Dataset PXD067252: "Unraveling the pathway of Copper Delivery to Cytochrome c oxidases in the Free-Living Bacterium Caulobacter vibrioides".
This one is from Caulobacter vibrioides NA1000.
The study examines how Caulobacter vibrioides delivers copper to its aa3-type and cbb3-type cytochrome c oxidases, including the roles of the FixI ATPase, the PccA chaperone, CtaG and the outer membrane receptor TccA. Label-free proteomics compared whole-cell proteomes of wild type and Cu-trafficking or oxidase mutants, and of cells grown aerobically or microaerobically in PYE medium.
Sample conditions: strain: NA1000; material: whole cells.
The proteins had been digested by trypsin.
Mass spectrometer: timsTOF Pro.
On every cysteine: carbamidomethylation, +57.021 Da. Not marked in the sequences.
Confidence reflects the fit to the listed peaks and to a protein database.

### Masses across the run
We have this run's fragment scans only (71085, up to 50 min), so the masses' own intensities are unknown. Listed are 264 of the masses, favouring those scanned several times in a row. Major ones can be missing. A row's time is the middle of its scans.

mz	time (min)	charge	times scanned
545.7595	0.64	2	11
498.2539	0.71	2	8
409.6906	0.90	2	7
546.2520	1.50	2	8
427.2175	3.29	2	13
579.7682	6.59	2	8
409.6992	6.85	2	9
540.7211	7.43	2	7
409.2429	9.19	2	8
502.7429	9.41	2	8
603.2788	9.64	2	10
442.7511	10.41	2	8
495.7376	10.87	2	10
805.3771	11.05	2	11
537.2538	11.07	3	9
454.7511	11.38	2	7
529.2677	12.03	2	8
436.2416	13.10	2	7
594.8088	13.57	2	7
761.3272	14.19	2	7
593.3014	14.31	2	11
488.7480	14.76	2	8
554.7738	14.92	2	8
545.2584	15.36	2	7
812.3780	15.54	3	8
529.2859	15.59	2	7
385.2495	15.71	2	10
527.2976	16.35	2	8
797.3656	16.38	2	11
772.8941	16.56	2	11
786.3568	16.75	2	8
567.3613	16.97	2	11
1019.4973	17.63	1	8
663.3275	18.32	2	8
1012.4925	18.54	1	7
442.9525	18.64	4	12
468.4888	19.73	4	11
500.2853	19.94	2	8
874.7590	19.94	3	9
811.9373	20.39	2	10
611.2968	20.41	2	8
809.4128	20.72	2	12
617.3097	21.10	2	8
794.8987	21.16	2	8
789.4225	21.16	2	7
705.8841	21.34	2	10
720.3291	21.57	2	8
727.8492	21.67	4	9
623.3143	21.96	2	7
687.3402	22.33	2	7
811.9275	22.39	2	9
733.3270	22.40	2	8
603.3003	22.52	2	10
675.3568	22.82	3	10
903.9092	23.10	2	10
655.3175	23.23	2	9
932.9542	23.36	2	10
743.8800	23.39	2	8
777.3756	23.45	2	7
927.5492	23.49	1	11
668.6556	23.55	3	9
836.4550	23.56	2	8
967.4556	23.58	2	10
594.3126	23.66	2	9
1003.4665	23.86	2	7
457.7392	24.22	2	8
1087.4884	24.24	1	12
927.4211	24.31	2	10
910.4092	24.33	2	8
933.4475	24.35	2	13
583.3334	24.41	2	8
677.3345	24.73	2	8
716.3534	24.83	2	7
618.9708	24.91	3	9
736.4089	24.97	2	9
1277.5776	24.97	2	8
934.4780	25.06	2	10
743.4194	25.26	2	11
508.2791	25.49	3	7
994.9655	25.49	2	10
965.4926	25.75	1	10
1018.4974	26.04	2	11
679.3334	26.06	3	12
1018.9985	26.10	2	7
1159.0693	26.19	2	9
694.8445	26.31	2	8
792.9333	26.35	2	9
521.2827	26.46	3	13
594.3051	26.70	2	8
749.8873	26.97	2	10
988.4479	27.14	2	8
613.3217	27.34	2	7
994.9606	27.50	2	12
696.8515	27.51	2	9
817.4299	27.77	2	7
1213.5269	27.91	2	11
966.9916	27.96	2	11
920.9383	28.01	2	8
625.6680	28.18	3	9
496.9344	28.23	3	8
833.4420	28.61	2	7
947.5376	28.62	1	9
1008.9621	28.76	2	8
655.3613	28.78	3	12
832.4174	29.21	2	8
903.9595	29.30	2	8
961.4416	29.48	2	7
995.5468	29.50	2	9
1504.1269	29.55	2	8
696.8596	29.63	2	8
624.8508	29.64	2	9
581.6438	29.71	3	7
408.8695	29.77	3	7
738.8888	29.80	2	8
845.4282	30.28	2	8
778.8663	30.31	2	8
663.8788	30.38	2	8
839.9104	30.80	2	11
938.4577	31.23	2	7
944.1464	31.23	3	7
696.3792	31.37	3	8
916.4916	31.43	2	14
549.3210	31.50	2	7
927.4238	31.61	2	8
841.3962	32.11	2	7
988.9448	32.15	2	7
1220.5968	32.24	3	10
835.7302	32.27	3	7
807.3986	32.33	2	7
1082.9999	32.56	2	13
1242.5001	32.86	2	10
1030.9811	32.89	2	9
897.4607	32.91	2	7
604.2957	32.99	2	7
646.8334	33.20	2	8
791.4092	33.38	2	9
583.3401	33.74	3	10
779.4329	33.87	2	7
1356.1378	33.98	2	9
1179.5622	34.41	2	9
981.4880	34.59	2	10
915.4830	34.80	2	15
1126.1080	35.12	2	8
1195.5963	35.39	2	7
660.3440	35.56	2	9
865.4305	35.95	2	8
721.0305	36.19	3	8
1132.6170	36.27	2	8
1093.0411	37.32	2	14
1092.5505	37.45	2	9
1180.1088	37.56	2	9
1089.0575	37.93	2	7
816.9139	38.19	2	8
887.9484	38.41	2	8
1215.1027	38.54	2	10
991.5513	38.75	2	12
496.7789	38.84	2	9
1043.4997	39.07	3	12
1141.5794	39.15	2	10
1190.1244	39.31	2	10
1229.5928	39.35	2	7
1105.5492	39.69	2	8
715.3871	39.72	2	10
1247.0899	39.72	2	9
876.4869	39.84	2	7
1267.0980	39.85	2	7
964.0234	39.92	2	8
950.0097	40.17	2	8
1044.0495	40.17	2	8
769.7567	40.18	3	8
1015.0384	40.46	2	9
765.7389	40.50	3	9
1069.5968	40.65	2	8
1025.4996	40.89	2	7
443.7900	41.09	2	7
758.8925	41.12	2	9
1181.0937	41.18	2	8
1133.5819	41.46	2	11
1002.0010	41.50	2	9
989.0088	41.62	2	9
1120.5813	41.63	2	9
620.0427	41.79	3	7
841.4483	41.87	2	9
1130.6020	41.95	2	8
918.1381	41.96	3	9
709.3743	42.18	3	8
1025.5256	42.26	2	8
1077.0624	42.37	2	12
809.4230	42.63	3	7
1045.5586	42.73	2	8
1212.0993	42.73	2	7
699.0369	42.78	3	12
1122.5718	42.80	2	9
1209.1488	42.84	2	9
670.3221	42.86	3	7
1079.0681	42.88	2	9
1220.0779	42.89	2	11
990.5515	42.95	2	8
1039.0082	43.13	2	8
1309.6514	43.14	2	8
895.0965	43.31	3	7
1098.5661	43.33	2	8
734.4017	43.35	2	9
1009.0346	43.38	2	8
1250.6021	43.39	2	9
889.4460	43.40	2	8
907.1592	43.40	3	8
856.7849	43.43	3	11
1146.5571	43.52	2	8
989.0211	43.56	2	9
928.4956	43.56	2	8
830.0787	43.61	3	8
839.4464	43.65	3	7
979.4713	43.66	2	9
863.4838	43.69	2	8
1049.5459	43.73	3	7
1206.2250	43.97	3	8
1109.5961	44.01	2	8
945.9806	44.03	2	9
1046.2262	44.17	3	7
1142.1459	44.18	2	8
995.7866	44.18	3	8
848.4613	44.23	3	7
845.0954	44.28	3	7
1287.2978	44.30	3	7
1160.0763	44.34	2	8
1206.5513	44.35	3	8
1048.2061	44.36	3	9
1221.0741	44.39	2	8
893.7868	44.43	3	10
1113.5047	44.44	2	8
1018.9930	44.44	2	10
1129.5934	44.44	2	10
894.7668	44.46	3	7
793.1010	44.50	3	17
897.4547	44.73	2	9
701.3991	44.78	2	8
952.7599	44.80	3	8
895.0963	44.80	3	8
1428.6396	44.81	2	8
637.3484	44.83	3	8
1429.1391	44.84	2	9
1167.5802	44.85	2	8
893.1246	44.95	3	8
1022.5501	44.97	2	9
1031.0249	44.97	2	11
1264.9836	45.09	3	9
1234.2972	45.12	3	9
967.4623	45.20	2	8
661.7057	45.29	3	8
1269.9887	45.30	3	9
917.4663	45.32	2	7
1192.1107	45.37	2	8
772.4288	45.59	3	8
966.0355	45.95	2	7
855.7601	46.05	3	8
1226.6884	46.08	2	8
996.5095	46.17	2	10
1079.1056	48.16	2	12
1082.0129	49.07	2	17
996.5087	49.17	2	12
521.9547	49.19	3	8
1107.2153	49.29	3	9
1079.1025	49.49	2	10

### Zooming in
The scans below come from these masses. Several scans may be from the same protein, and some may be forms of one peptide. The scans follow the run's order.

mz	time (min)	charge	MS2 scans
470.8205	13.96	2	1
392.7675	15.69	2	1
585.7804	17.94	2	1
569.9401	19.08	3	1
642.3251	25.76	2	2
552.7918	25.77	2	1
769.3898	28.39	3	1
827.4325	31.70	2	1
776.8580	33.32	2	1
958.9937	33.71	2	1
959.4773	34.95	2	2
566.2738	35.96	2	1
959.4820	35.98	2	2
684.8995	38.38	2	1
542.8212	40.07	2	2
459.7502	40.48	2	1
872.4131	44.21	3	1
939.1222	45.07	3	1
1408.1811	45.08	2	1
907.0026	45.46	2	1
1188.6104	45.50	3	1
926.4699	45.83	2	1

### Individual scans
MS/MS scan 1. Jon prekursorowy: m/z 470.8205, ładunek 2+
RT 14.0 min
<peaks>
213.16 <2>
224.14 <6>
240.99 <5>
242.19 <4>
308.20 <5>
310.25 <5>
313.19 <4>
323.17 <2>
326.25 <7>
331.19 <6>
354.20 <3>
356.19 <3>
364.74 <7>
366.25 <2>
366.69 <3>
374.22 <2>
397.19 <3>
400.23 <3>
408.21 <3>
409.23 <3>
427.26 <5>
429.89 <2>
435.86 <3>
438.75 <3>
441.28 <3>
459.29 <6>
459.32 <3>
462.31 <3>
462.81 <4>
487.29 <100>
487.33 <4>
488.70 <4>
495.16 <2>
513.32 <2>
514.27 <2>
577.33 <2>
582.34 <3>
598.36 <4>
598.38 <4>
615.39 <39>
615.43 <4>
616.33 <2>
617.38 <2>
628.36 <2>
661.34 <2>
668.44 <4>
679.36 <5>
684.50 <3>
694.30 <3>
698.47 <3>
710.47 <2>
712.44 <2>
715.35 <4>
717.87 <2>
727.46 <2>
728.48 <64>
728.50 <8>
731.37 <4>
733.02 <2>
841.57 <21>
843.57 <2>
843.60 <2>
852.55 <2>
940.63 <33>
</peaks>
Proposed peptide: VILKPSKR
ID confidence: fairly confident, 95%
Source protein: Magnesium and cobalt efflux protein corC-like protein (CCNA_00369, A0A0H3C5Q3)
Fragment assignments: 487.29 (y4); 615.39 (y5); 308.20 (y5++); 728.48 (y6); 364.74 (y6++); 841.57 (y7); 213.16 (b2); 598.36 (y5-NH3); 710.47 (y6-H2O); 462.31 (prec-NH3++); 940.63 (prec); 313.19 (internal-KPS); 441.28 (internal-KPSK)

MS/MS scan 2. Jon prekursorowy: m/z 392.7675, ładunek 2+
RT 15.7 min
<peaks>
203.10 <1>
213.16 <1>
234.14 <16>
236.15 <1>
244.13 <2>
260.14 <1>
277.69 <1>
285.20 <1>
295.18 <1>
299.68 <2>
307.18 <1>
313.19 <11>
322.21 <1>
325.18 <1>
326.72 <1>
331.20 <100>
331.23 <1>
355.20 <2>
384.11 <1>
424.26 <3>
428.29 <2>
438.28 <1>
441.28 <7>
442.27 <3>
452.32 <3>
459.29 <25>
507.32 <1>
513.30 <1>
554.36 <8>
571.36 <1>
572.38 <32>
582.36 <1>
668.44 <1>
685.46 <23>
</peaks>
Compared with scan 1, the neutral mass is about 156.11 Da lighter. Recurring here: that scan's b2. Moved by the same mass: scan 1's y4 to 331.20 (y3 here), y5 to 459.29 (y4 here), y6 to 572.38 (y5 here), y7 to 685.46 (y6 here).
Proposed peptide: VILKPSK
ID confidence: confident, 99%
Source protein: Magnesium and cobalt efflux protein corC-like protein (CCNA_00369, A0A0H3C5Q3)
Fragment assignments: 234.14 (y2); 331.20 (y3); 459.29 (y4); 572.38 (y5); 685.46 (y6); 213.16 (b2); 313.19 (y3-H2O); 441.28 (y4-H2O); 442.27 (y4-NH3); 554.36 (y5-H2O); 277.69 (y5-H2O++); 668.44 (y6-NH3); 452.32 (internal-ILKP)

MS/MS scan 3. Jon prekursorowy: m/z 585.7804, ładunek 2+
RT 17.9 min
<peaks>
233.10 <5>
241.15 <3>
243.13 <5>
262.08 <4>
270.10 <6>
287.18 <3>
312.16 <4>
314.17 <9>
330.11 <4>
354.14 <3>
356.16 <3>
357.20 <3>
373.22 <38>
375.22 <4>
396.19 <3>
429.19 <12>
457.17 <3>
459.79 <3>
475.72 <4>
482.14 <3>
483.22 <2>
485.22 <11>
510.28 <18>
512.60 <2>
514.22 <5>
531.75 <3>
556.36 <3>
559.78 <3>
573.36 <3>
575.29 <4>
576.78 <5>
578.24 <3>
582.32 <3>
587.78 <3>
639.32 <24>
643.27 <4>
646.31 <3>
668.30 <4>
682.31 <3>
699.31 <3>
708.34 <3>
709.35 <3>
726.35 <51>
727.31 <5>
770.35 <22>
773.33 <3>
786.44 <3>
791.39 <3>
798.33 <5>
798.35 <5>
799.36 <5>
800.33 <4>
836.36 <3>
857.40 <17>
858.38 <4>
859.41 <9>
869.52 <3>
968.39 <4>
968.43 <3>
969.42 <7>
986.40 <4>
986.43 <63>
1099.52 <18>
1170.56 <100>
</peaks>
Proposed peptide: ALEMSEHPTR
ID confidence: confident, 99%
Source protein: Magnesium and cobalt efflux protein corC-like protein (CCNA_00369, A0A0H3C5Q3)
Fragment assignments: 373.22 (y3); 510.28 (y4); 639.32 (y5); 726.35 (y6); 857.40 (y7); 986.43 (y8); 1099.52 (y9); 314.17 (b3); 798.35 (b7); 708.34 (y6-H2O); 968.43 (y8-H2O); 969.42 (y8-NH3); 485.22 (y8-NH3++); 643.27 (b6-H2O); 770.35 (a7); 576.78 (prec-H2O++); 1170.56 (prec); 243.13 (internal-LE)

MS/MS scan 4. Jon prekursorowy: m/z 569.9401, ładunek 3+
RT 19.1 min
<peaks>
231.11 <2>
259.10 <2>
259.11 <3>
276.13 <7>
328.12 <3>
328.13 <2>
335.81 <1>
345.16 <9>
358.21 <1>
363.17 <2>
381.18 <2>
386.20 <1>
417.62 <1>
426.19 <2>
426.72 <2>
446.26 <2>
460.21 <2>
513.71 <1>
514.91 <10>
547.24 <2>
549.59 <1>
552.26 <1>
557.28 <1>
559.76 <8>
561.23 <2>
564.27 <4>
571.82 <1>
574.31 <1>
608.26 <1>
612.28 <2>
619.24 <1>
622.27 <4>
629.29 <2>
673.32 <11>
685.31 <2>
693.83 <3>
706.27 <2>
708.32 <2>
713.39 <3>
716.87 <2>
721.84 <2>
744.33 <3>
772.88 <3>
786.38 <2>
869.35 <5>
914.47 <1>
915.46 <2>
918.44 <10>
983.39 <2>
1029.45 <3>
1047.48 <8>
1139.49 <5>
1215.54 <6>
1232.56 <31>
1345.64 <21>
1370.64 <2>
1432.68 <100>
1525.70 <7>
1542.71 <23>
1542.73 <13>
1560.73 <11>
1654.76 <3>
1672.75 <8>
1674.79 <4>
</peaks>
Proposed peptide: no peptide assigned

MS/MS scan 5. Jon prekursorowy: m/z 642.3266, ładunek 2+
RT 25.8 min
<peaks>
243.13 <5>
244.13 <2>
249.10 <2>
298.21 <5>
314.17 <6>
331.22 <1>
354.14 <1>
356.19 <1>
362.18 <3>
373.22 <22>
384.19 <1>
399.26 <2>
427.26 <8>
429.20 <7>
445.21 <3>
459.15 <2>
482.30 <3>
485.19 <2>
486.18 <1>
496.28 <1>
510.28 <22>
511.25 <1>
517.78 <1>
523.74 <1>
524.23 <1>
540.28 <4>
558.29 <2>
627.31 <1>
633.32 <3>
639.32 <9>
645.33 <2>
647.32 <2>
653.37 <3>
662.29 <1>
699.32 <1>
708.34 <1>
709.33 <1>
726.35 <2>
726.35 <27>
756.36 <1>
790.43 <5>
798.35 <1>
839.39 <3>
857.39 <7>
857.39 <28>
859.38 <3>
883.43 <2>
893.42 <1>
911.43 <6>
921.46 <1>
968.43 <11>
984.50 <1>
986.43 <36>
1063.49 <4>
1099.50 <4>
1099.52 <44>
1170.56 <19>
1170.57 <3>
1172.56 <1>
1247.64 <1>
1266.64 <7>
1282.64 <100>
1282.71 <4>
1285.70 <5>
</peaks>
Compared with scan 3, this peptide measures about 113.09 Da heavier. Recurring here: scan 3's y3, y4, y5, y6, y7, y8 and y9. Shifted by that mass: that scan's b3 to 427.26 (b4 here), b7 to 911.43 (b8 here).
Proposed peptide: LALEMSEHPTR
ID confidence: confident, 99%
Source protein: Magnesium and cobalt efflux protein corC-like protein (CCNA_00369, A0A0H3C5Q3)
Fragment assignments: 373.22 (y3); 510.28 (y4); 639.32 (y5); 726.35 (y6); 857.39 (y7); 429.20 (y7++); 986.43 (y8); 1099.52 (y9); 1170.56 (y10); 298.21 (b3); 427.26 (b4); 558.29 (b5); 645.33 (b6); 911.43 (b8); 356.19 (y3-NH3); 708.34 (y6-H2O); 709.33 (y6-NH3); 839.39 (y7-H2O); 968.43 (y8-H2O); 540.28 (b5-H2O); 627.31 (b6-H2O); 756.36 (b7-H2O); 893.42 (b8-H2O); 399.26 (a4); 883.43 (a8); 633.32 (prec-H2O++); 243.13 (internal-LE); 314.17 (internal-ALE); 354.14 (internal-SEH); 445.21 (internal-ALEM)

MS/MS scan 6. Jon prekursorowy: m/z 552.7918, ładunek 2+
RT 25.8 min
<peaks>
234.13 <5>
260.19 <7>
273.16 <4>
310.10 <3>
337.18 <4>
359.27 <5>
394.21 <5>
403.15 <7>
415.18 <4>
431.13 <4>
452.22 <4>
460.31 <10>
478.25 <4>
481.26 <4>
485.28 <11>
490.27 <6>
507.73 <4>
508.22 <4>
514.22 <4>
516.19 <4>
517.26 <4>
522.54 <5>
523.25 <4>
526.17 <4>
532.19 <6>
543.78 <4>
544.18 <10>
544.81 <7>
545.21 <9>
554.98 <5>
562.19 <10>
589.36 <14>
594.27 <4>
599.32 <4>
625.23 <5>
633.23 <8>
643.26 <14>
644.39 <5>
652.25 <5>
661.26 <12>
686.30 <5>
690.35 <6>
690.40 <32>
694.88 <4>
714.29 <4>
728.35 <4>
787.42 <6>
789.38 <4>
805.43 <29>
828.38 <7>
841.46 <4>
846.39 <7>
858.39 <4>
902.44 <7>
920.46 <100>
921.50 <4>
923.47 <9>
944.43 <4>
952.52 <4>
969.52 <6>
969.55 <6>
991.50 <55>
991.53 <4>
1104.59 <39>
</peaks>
Proposed peptide: LADDTETVLK
ID confidence: confident, 99%
Source protein: Magnesium and cobalt efflux protein corC-like protein (CCNA_00369, A0A0H3C5Q3)
Fragment assignments: 359.27 (y3); 460.31 (y4); 589.36 (y5); 690.40 (y6); 805.43 (y7); 920.46 (y8); 991.50 (y9); 415.18 (b4); 787.42 (y7-H2O); 394.21 (y7-H2O++); 902.44 (y8-H2O); 452.22 (y8-NH3++); 403.15 (internal-ADDT)

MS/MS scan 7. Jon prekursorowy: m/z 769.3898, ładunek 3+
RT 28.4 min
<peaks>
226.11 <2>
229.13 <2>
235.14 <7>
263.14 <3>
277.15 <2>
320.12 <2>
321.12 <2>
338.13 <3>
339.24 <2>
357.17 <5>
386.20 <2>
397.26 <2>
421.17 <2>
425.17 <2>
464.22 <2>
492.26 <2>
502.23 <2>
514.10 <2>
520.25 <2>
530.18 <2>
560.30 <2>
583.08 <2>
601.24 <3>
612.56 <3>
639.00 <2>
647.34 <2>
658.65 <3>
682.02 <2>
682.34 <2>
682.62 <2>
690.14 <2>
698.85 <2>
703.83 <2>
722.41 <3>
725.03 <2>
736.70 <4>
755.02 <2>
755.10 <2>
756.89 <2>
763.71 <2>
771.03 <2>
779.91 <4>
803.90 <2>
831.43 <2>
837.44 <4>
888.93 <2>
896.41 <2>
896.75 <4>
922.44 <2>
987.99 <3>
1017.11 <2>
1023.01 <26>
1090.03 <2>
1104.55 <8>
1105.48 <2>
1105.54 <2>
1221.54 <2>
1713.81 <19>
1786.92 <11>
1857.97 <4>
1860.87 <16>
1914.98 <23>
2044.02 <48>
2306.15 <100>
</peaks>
Proposed peptide: VYEGAIDDKPTNKVEDIQGSK
ID confidence: tentative, 55%
Source protein: Thiol-disulfide isomerase and thioredoxin (CCNA_00220, A0A0H3C425), if the peptide is right
Fragment assignments: 647.34 (y6); 779.91 (y14++); 1786.92 (y16); 1857.97 (y17); 1914.98 (y18); 2044.02 (y19); 263.14 (b2); 520.25 (b5); 502.23 (b5-H2O); 756.89 (b14-H2O++); 235.14 (a2); 763.71 (prec-NH3+++); 2306.15 (prec); 357.17 (internal-DIQ)

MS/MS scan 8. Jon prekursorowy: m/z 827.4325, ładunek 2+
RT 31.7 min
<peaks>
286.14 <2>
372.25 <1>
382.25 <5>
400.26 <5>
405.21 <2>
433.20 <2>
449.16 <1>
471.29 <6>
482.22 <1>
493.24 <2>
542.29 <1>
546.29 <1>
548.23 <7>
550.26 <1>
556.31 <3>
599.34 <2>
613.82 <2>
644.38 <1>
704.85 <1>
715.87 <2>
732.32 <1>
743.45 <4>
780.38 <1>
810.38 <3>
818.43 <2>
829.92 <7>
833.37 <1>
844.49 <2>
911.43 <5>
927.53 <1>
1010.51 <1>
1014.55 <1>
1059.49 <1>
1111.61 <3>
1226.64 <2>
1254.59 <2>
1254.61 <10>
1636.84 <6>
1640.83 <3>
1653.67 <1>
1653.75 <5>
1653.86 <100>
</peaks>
Proposed peptide: KVATPFVTPYGCSVK
ID confidence: confident, 99%
Source protein: Thiol-disulfide isomerase and thioredoxin (CCNA_00220, A0A0H3C425)
Fragment assignments: 493.24 (y4); 550.26 (y5); 810.38 (y7); 911.43 (y8); 1010.51 (y9); 1254.61 (y11); 400.26 (b4); 644.38 (b6); 743.45 (b7); 844.49 (b8); 704.85 (b13++); 382.25 (b4-H2O); 818.43 (prec-H2O++); 1653.86 (prec)

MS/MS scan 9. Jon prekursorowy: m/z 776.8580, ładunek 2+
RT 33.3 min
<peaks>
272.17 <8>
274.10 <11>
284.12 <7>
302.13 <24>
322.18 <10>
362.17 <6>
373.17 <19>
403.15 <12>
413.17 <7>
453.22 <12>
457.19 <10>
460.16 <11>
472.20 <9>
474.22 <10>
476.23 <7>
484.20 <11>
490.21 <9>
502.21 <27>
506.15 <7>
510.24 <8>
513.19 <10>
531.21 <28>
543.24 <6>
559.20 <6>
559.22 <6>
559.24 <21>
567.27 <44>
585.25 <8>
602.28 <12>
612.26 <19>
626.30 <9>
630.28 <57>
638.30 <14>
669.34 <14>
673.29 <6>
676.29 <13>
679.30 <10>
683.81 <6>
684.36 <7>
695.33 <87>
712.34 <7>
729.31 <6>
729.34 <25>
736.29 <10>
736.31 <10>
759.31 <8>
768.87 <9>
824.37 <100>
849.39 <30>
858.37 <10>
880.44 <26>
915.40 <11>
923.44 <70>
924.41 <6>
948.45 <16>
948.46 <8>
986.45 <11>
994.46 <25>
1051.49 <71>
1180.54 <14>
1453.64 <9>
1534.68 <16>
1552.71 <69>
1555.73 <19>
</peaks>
Proposed peptide: VSDAEGAVEGAGGMFR
ID confidence: confident, 99%
Source protein: D-alanyl-D-alanine serine-type carboxypeptidase CrbA (crbA, A0A0H3C8K5)
Fragment assignments: 322.18 (y2); 453.22 (y3); 510.24 (y4); 567.27 (y5); 638.30 (y6); 695.33 (y7); 824.37 (y8); 923.44 (y9); 994.46 (y10); 1051.49 (y11); 1180.54 (y12); 626.30 (y13++); 683.81 (y14++); 1453.64 (y15); 302.13 (b3); 373.17 (b4); 502.21 (b5); 559.24 (b6); 630.28 (b7); 729.34 (b8); 858.37 (b9); 915.40 (b10); 986.45 (b11); 284.12 (b3-H2O); 484.20 (b5-H2O); 612.26 (b7-H2O); 474.22 (a5); 602.28 (a7); 1552.71 (prec); 274.10 (internal-SDA); 403.15 (internal-SDAE)

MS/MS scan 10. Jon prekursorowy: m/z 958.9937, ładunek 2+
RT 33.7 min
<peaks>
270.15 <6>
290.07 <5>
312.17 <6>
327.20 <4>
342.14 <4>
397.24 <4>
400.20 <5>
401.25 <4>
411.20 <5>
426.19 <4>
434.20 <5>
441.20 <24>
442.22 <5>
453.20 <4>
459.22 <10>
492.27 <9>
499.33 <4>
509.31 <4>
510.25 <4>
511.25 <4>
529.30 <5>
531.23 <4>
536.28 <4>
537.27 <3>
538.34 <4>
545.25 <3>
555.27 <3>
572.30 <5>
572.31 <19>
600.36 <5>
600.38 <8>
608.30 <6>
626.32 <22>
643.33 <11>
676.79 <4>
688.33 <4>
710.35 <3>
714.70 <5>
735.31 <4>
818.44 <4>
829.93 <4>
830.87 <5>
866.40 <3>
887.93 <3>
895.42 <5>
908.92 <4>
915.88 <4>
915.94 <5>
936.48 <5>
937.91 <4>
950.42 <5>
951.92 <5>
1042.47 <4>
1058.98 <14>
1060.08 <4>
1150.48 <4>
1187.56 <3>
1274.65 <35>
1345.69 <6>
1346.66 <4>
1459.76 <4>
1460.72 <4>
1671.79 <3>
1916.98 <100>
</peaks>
Proposed peptide: NGSTVIAGDGQVSMGPTVVK
ID confidence: fairly confident, 90%
Source protein: ATP-dependent protease subunit HslV (hslV, Q9A239)
Fragment assignments: 600.38 (y6); 818.44 (y8); 1274.65 (y13); 1345.69 (y14); 829.93 (y17++); 459.22 (b5); 572.31 (b6); 643.33 (b7); 1671.79 (b18); 342.14 (b4-H2O); 441.20 (b5-H2O); 555.27 (b6-NH3); 626.32 (b7-NH3); 1916.98 (prec)

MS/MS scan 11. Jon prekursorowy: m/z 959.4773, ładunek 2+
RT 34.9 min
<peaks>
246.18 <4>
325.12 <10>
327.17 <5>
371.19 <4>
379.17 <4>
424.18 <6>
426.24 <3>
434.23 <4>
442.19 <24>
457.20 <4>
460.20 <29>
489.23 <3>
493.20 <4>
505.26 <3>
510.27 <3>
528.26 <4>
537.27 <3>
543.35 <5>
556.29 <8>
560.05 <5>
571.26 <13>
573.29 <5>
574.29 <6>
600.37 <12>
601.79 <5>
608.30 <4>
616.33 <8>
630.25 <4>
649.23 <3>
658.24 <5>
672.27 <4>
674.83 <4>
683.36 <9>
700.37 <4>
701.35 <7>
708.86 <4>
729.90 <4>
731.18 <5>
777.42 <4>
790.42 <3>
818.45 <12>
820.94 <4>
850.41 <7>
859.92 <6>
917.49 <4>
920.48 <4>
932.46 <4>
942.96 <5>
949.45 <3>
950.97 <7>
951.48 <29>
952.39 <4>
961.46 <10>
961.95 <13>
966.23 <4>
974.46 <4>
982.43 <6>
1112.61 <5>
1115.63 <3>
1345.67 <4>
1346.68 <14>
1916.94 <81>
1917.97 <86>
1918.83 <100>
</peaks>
Relative to scan 10, the neutral mass is about 0.97 Da heavier. Shared peaks include scan 10's y6, y8 and y14. Shifted by that mass: scan 10's b6 to 573.29.
Proposed peptide: N[Deamidated]GSTVIAGDGQVSMGPTVVK
ID confidence: leaning, 70%
Source protein: ATP-dependent protease subunit HslV (hslV, Q9A239), if the peptide is right
Fragment assignments: 246.18 (y2); 543.35 (y5); 600.37 (y6); 818.45 (y8); 1345.67 (y14); 460.20 (b5); 573.29 (b6); 701.35 (b8); 820.94 (y17-H2O++); 442.19 (b5-H2O); 950.97 (prec-NH3++); 1917.97 (prec)

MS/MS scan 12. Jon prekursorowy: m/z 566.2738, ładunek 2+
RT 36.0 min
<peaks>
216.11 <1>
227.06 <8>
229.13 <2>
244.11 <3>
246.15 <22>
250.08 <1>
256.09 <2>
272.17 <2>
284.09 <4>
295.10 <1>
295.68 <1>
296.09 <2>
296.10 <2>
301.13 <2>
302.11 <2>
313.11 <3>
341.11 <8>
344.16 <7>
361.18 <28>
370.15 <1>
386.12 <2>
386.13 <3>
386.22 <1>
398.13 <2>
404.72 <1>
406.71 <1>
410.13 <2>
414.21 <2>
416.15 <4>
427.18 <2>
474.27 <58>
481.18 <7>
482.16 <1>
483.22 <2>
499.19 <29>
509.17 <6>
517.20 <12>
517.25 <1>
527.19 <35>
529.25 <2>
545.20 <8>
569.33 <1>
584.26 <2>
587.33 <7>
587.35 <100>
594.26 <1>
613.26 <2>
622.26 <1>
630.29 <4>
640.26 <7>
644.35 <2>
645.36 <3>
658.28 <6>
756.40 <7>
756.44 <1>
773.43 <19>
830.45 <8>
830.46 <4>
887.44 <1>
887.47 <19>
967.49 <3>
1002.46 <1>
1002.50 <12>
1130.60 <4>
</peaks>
Proposed peptide: EDGGWLIDAR
ID confidence: confident, 99%
Source protein: Magnesium and cobalt efflux protein corC-like protein (CCNA_00369, A0A0H3C5Q3)
Fragment assignments: 246.15 (y2); 361.18 (y3); 474.27 (y4); 587.35 (y5); 773.43 (y6); 830.45 (y7); 887.47 (y8); 1002.50 (y9); 545.20 (b5); 658.28 (b6); 229.13 (y2-NH3); 344.16 (y3-NH3); 756.40 (y6-NH3); 227.06 (b2-H2O); 284.09 (b3-H2O); 341.11 (b4-H2O); 527.19 (b5-H2O); 640.26 (b6-H2O); 517.20 (a5); 630.29 (a6); 216.11 (internal-GW-CO); 244.11 (internal-GW); 301.13 (internal-GGW); 414.21 (internal-GGWL); 416.15 (internal-DGGW)

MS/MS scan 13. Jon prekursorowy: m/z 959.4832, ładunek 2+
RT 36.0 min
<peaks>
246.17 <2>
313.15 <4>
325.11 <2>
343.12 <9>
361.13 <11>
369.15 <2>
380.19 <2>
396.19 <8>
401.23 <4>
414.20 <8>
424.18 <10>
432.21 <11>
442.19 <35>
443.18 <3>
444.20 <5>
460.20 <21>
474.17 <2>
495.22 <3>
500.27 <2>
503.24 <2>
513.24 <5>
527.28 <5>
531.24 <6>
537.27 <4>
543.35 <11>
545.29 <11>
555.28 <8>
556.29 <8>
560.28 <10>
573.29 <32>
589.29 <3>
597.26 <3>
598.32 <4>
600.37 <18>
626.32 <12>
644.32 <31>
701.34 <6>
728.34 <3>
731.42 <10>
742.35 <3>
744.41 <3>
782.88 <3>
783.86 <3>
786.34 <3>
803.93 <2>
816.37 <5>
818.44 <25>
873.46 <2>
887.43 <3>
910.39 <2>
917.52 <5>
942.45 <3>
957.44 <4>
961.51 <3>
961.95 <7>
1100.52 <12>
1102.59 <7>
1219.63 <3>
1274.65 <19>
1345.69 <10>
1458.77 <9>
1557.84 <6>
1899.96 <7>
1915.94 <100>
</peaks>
Relative to scan 10, the neutral mass is about 0.98 Da heavier. Recurring here: that scan's y6, y8, y13 and y14. Shifted by that mass: that scan's b5 to 460.20, b6 to 573.29, b7 to 644.32.
Proposed peptide: N[Deamidated]GSTVIAGDGQVSMGPTVVK
ID confidence: confident, 99%
Source protein: ATP-dependent protease subunit HslV (hslV, Q9A239)
Fragment assignments: 543.35 (y5); 600.37 (y6); 731.42 (y7); 818.44 (y8); 917.52 (y9); 1102.59 (y11); 1274.65 (y13); 1345.69 (y14); 1458.77 (y15); 1557.84 (y16); 873.46 (y18++); 361.13 (b4); 460.20 (b5); 573.29 (b6); 644.32 (b7); 701.34 (b8); 816.37 (b9); 1100.52 (b12); 343.12 (b4-H2O); 442.19 (b5-H2O); 443.18 (b5-NH3); 555.28 (b6-H2O); 626.32 (b7-H2O); 432.21 (a5)

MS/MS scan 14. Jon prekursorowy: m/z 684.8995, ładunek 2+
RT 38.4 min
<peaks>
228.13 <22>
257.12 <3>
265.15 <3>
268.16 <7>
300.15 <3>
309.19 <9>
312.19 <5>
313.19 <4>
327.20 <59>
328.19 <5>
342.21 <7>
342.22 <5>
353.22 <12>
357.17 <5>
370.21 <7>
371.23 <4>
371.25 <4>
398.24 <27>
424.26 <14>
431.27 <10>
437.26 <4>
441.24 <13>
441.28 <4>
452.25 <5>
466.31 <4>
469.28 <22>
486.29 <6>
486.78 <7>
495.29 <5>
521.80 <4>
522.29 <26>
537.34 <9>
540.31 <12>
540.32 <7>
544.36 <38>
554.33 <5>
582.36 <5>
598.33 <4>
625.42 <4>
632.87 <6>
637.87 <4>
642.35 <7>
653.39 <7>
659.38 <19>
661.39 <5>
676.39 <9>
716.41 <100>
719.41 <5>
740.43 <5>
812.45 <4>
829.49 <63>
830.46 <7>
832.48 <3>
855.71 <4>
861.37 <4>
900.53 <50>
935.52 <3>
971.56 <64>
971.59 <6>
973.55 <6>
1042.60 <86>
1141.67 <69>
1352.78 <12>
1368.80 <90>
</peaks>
Proposed peptide: NLVAAALGDLKAGR
ID confidence: confident, 99%
Source protein: Thiol-disulfide isomerase and thioredoxin (CCNA_00220, A0A0H3C425)
Fragment assignments: 431.27 (y4); 544.36 (y5); 659.38 (y6); 716.41 (y7); 829.49 (y8); 900.53 (y9); 971.56 (y10); 486.29 (y10++); 1042.60 (y11); 521.80 (y11++); 1141.67 (y12); 228.13 (b2); 327.20 (b3); 398.24 (b4); 469.28 (b5); 540.31 (b6); 653.39 (b7); 642.35 (y6-NH3); 812.45 (y8-NH3); 309.19 (b3-H2O); 452.25 (b5-NH3); 441.28 (a5); 676.39 (prec-NH3++); 1368.80 (prec); 313.19 (internal-VAAA)

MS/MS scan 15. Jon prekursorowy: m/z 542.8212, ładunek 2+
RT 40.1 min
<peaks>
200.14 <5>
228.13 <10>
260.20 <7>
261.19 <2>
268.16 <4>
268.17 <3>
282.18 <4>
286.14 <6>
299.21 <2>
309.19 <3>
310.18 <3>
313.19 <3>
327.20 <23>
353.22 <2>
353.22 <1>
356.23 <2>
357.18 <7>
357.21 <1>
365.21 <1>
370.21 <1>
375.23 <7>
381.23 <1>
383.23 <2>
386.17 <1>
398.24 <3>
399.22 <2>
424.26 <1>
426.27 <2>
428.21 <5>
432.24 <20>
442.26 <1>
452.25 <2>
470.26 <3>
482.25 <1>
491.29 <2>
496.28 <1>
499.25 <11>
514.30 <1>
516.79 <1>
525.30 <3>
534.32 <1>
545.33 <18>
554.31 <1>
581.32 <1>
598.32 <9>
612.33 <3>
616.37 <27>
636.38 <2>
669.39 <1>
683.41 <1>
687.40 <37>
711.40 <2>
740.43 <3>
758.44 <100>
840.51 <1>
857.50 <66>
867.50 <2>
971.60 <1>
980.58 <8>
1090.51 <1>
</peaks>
Compared with scan 14, this peptide measures about 284.16 Da lighter. Shared peaks include scan 14's b2, b3 and b4. Moved by the same mass: that scan's y5 to 260.20 (y2 here), y6 to 375.23 (y3 here), y7 to 432.24 (y4 here), y8 to 545.33 (y5 here), y9 to 616.37 (y6 here).
Proposed peptide: NLVAAALGDLK
ID confidence: confident, 99%
Source protein: Thiol-disulfide isomerase and thioredoxin (CCNA_00220, A0A0H3C425)
Fragment assignments: 260.20 (y2); 375.23 (y3); 432.24 (y4); 545.33 (y5); 616.37 (y6); 687.40 (y7); 758.44 (y8); 857.50 (y9); 228.13 (b2); 327.20 (b3); 398.24 (b4); 669.39 (y7-H2O); 740.43 (y8-H2O); 309.19 (b3-H2O); 310.18 (b3-NH3); 452.25 (b5-NH3); 636.38 (b7-NH3); 200.14 (a2); 299.21 (a3); 286.14 (internal-LGD); 313.19 (internal-VAAA); 357.18 (internal-ALGD); 399.22 (internal-LGDL)

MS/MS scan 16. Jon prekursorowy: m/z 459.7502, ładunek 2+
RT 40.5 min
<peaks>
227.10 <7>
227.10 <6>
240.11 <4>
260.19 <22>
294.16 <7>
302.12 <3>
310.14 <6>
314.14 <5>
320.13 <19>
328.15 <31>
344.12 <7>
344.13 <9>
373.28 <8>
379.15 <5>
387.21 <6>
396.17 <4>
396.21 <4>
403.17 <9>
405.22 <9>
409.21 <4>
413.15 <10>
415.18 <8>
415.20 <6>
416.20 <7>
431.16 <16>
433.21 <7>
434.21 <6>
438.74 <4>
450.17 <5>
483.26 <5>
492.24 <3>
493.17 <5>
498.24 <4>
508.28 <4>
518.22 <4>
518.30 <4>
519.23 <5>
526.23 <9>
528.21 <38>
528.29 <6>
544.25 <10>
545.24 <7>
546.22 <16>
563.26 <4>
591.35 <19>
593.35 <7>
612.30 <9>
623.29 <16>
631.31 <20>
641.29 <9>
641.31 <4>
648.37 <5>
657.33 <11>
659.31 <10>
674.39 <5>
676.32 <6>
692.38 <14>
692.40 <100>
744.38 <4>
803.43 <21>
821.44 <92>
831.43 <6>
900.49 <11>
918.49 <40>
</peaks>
Proposed peptide: PETMSLLK
ID confidence: confident, 98%
Source protein: Magnesium and cobalt efflux protein corC-like protein (CCNA_00369, A0A0H3C5Q3)
Fragment assignments: 260.19 (y2); 373.28 (y3); 591.35 (y5); 692.40 (y6); 821.44 (y7); 227.10 (b2); 328.15 (b3); 546.22 (b5); 659.31 (b6); 674.39 (y6-H2O); 803.43 (y7-H2O); 310.14 (b3-H2O); 528.21 (b5-H2O); 641.29 (b6-H2O); 631.31 (a6); 918.49 (prec); 302.12 (internal-TMS-H2O); 320.13 (internal-TMS); 433.21 (internal-TMSL)

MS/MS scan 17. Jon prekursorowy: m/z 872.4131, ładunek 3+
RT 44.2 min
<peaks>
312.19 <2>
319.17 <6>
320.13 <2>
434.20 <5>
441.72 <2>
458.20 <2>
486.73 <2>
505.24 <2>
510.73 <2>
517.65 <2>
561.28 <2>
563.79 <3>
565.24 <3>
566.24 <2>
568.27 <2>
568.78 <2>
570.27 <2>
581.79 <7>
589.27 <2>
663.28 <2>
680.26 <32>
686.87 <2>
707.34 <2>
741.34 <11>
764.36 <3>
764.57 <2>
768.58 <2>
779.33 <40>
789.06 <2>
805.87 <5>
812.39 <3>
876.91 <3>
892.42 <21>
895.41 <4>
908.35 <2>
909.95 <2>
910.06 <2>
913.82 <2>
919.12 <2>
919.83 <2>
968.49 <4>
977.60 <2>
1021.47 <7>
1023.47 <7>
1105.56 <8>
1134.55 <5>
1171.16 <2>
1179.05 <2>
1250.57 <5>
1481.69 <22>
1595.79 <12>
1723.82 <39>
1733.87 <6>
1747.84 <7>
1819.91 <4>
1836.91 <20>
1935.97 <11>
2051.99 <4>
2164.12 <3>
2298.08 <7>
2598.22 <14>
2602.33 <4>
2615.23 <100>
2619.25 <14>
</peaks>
Proposed peptide: LPTEGEHVEIGGFDLEIVDMDGSR
ID confidence: confident, 99%
Source protein: Magnesium and cobalt efflux protein corC-like protein (CCNA_00369, A0A0H3C5Q3)
Fragment assignments: 319.17 (y3); 434.20 (y4); 565.24 (y5); 680.26 (y6); 779.33 (y7); 892.42 (y8); 1021.47 (y9); 1134.55 (y10); 812.39 (y15++); 876.91 (y16++); 312.19 (b3); 764.36 (b7); 1105.56 (b10); 581.79 (b11++); 1481.69 (b14); 741.34 (b14++); 1723.82 (b16); 1836.91 (b17); 1935.97 (b18); 968.49 (b18++); 909.95 (b17-H2O++); 2615.23 (prec); 320.13 (internal-GFD)

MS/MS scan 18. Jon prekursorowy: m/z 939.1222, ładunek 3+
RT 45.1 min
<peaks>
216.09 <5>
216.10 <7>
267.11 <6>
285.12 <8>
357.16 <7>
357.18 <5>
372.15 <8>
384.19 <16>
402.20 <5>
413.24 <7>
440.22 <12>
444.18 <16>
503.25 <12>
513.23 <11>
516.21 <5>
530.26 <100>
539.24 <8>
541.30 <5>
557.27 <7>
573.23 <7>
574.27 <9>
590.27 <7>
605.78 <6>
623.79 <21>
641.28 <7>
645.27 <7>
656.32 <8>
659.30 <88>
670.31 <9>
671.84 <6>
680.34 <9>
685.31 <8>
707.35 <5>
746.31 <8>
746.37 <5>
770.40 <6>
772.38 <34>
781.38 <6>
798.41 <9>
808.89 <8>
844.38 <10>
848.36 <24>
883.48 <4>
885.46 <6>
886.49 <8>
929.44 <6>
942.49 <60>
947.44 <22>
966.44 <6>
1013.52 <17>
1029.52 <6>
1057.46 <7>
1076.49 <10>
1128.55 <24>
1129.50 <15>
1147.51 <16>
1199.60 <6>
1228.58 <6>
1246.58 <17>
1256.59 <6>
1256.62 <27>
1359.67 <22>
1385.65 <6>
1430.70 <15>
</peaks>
Proposed peptide: NTSVTSEEVEAVLAEGADAGLIEPEER
ID confidence: confident, 99%
Source protein: Magnesium and cobalt efflux protein corC-like protein (CCNA_00369, A0A0H3C5Q3)
Fragment assignments: 530.26 (y4); 659.30 (y5); 772.38 (y6); 885.46 (y7); 942.49 (y8); 1013.52 (y9); 1128.55 (y10); 1199.60 (y11); 1256.62 (y12); 1385.65 (y13); 216.10 (b2); 402.20 (b4); 503.25 (b5); 590.27 (b6); 848.36 (b8); 947.44 (b9); 1076.49 (b10); 1147.51 (b11); 1246.58 (b12); 1359.67 (b13); 1430.70 (b14); 513.23 (y4-NH3); 641.28 (y5-H2O); 285.12 (b3-H2O); 384.19 (b4-H2O); 1129.50 (b11-H2O); 1228.58 (b12-H2O); 357.18 (internal-DAGL); 413.24 (internal-EAVL)

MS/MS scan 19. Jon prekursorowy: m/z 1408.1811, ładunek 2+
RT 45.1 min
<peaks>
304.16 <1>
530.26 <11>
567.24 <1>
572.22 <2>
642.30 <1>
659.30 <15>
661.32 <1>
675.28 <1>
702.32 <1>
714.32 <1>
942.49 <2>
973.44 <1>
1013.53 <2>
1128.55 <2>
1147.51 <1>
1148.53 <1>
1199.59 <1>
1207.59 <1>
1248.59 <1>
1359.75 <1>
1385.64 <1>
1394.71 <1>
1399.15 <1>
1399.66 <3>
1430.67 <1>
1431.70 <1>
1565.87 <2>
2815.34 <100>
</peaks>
Same neutral mass as scan 18, at another charge and at about the same time. Recurring here: scan 18's b11, y4, y5, y8, y9, y10, y11 and y13.
Proposed peptide: NTSVTSEEVEAVLAEGADAGLIEPEER
ID confidence: fairly confident, 90%
Source protein: Magnesium and cobalt efflux protein corC-like protein (CCNA_00369, A0A0H3C5Q3)
Fragment assignments: 304.16 (y2); 530.26 (y4); 659.30 (y5); 942.49 (y8); 1013.53 (y9); 1128.55 (y10); 1199.59 (y11); 1385.64 (y13); 1207.59 (y23++); 1147.51 (b11); 1148.53 (y22-NH3++); 1248.59 (y24-NH3++); 1399.15 (prec-H2O++); 1399.66 (prec-NH3++); 2815.34 (prec)

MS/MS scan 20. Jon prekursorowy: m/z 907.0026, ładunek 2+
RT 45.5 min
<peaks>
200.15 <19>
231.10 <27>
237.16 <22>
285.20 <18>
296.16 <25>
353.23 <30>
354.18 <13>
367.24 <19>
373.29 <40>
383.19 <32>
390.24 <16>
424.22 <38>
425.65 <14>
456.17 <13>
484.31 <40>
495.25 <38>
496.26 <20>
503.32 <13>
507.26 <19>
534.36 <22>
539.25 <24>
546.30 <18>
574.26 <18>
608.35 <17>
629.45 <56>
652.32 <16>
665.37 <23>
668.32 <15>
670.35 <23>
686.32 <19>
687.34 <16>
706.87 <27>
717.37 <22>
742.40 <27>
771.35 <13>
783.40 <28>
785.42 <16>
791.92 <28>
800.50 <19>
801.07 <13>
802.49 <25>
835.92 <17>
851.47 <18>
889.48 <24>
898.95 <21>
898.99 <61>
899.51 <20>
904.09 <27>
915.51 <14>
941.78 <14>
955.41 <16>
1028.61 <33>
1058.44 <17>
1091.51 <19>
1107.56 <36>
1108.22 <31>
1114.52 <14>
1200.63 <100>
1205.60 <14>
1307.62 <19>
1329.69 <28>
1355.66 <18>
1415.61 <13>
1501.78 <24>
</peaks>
Proposed peptide: IVVATEGDLDGDVGVLLK
ID confidence: fairly confident, 90%
Source protein: Magnesium and cobalt efflux protein corC-like protein (CCNA_00369, A0A0H3C5Q3)
Fragment assignments: 373.29 (y3); 800.50 (y8); 915.51 (y9); 1028.61 (y10); 1200.63 (y12); 1329.69 (y13); 1501.78 (y15); 484.31 (b5); 785.42 (b8); 706.87 (y14-H2O++); 742.40 (y15-H2O++); 791.92 (y16-H2O++)

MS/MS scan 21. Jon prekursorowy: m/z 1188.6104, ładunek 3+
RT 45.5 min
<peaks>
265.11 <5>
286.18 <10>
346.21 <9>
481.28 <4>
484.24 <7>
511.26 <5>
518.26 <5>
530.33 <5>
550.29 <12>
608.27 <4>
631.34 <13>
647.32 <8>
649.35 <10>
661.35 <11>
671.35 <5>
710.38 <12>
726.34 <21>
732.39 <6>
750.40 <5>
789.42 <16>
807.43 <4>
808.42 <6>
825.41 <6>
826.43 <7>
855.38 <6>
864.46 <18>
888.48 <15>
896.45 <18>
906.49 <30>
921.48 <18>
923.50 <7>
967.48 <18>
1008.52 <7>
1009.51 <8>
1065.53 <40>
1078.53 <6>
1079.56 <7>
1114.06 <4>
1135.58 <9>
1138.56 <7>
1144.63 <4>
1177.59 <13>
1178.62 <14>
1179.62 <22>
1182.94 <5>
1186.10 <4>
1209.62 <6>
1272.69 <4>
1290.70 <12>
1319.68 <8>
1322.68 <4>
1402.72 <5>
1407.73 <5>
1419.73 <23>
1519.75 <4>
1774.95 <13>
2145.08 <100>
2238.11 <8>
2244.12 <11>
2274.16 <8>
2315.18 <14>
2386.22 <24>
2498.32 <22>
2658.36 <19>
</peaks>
Proposed peptide: TAIYTVTGVGDVLEPGESLGGGAVAAIGSGGNYALAAGK
ID confidence: confident, 99%
Source protein: ATP-dependent protease subunit HslV (hslV, Q9A239)
Fragment assignments: 346.21 (y4); 530.33 (y6); 864.46 (y9); 921.48 (y10); 1008.52 (y11); 1065.53 (y12); 1178.62 (y13); 710.38 (y16++); 1774.95 (y21); 2274.16 (y26); 2658.36 (y30); 1407.73 (y32++); 286.18 (b3); 550.29 (b5); 649.35 (b6); 750.40 (b7); 807.43 (b8); 906.49 (b9); 1078.53 (b11); 1177.59 (b12); 1290.70 (b13); 1419.73 (b14); 2145.08 (b23); 2244.12 (b24); 2315.18 (b25); 2386.22 (b26); 1402.72 (y16-NH3); 631.34 (b6-H2O); 732.39 (b7-H2O); 789.42 (b8-H2O); 888.48 (b9-H2O); 1272.69 (b13-H2O); 1182.94 (prec-NH3+++); 484.24 (internal-PGESL)

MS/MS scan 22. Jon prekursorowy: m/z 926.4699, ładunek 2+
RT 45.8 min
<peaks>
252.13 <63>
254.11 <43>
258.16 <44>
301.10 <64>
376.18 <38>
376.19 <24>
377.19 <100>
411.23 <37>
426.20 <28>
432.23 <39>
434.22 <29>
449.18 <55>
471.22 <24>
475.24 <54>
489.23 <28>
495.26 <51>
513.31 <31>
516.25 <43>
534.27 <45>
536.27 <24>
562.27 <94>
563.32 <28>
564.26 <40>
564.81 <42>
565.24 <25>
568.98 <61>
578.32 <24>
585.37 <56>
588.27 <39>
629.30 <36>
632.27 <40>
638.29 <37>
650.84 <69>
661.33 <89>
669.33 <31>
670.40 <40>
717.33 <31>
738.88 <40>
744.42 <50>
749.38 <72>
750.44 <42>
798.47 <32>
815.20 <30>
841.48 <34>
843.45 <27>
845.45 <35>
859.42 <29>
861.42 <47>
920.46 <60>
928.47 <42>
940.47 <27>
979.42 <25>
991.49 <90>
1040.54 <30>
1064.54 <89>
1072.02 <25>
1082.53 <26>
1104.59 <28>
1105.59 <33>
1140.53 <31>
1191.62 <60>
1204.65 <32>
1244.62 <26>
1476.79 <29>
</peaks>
Proposed peptide: DLFWVSLADDTETVLK
ID confidence: fairly confident, 90%
Source protein: Magnesium and cobalt efflux protein corC-like protein (CCNA_00369, A0A0H3C5Q3)
Fragment assignments: 920.46 (y8); 991.49 (y9); 1104.59 (y10); 1191.62 (y11); 1476.79 (y13); 738.88 (y13++); 376.18 (b3); 562.27 (b4); 661.33 (b5); 843.45 (b7-H2O); 534.27 (a4); 1105.59 (y10 iso1)

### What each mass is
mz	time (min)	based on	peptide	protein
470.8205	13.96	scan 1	VILKPSKR	Magnesium and cobalt efflux protein corC-like protein (A0A0H3C5Q3)
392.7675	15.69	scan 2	VILKPSK	Magnesium and cobalt efflux protein corC-like protein (A0A0H3C5Q3)
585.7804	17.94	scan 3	ALEMSEHPTR	Magnesium and cobalt efflux protein corC-like protein (A0A0H3C5Q3)
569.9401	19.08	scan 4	unknown	-
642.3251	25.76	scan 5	LALEMSEHPTR	Magnesium and cobalt efflux protein corC-like protein (A0A0H3C5Q3)
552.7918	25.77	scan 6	LADDTETVLK	Magnesium and cobalt efflux protein corC-like protein (A0A0H3C5Q3)
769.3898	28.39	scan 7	VYEGAIDDKPTNKVEDIQGSK (uncertain)	Thiol-disulfide isomerase and thioredoxin (A0A0H3C425), if the peptide is right
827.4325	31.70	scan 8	KVATPFVTPYGCSVK	Thiol-disulfide isomerase and thioredoxin (A0A0H3C425)
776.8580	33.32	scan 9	VSDAEGAVEGAGGMFR	crbA
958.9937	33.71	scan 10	NGSTVIAGDGQVSMGPTVVK	hslV
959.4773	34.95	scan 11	N[Deamidated]GSTVIAGDGQVSMGPTVVK (uncertain)	hslV, if the peptide is right
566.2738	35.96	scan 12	EDGGWLIDAR	Magnesium and cobalt efflux protein corC-like protein (A0A0H3C5Q3)
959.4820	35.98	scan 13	N[Deamidated]GSTVIAGDGQVSMGPTVVK	hslV
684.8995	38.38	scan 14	NLVAAALGDLKAGR	Thiol-disulfide isomerase and thioredoxin (A0A0H3C425)
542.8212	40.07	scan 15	NLVAAALGDLK	Thiol-disulfide isomerase and thioredoxin (A0A0H3C425)
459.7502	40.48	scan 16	PETMSLLK	Magnesium and cobalt efflux protein corC-like protein (A0A0H3C5Q3)
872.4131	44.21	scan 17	LPTEGEHVEIGGFDLEIVDMDGSR	Magnesium and cobalt efflux protein corC-like protein (A0A0H3C5Q3)
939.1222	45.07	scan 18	NTSVTSEEVEAVLAEGADAGLIEPEER	Magnesium and cobalt efflux protein corC-like protein (A0A0H3C5Q3)
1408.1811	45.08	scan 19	NTSVTSEEVEAVLAEGADAGLIEPEER	Magnesium and cobalt efflux protein corC-like protein (A0A0H3C5Q3)
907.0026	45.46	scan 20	IVVATEGDLDGDVGVLLK	Magnesium and cobalt efflux protein corC-like protein (A0A0H3C5Q3)
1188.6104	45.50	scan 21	TAIYTVTGVGDVLEPGESLGGGAVAAIGSGGNYALAAGK	hslV
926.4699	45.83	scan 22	DLFWVSLADDTETVLK	Magnesium and cobalt efflux protein corC-like protein (A0A0H3C5Q3)

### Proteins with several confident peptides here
- Scans 1, 2, 3, 5, 6, 12, 16, 17, 18, 19, 20 and 22: 11 peptides of Magnesium and cobalt efflux protein corC-like protein (CCNA_00369, A0A0H3C5Q3). These scans cover residues 47-57, 175-201, 224-239, 249-266, 292-299, 353-362, 396-419 and 423-430 of its 437 residues.
- Scans 8, 14 and 15: 3 peptides of Thiol-disulfide isomerase and thioredoxin (CCNA_00220, A0A0H3C425). These scans cover residues 169-197 of its 201 residues. Scan 7 may belong here too.
- Scans 10, 13 and 21: 2 peptides of ATP-dependent protease subunit HslV (hslV, Q9A239). These scans cover residues 22-41 and 114-152 of its 188 residues. Scan 11 may belong here too.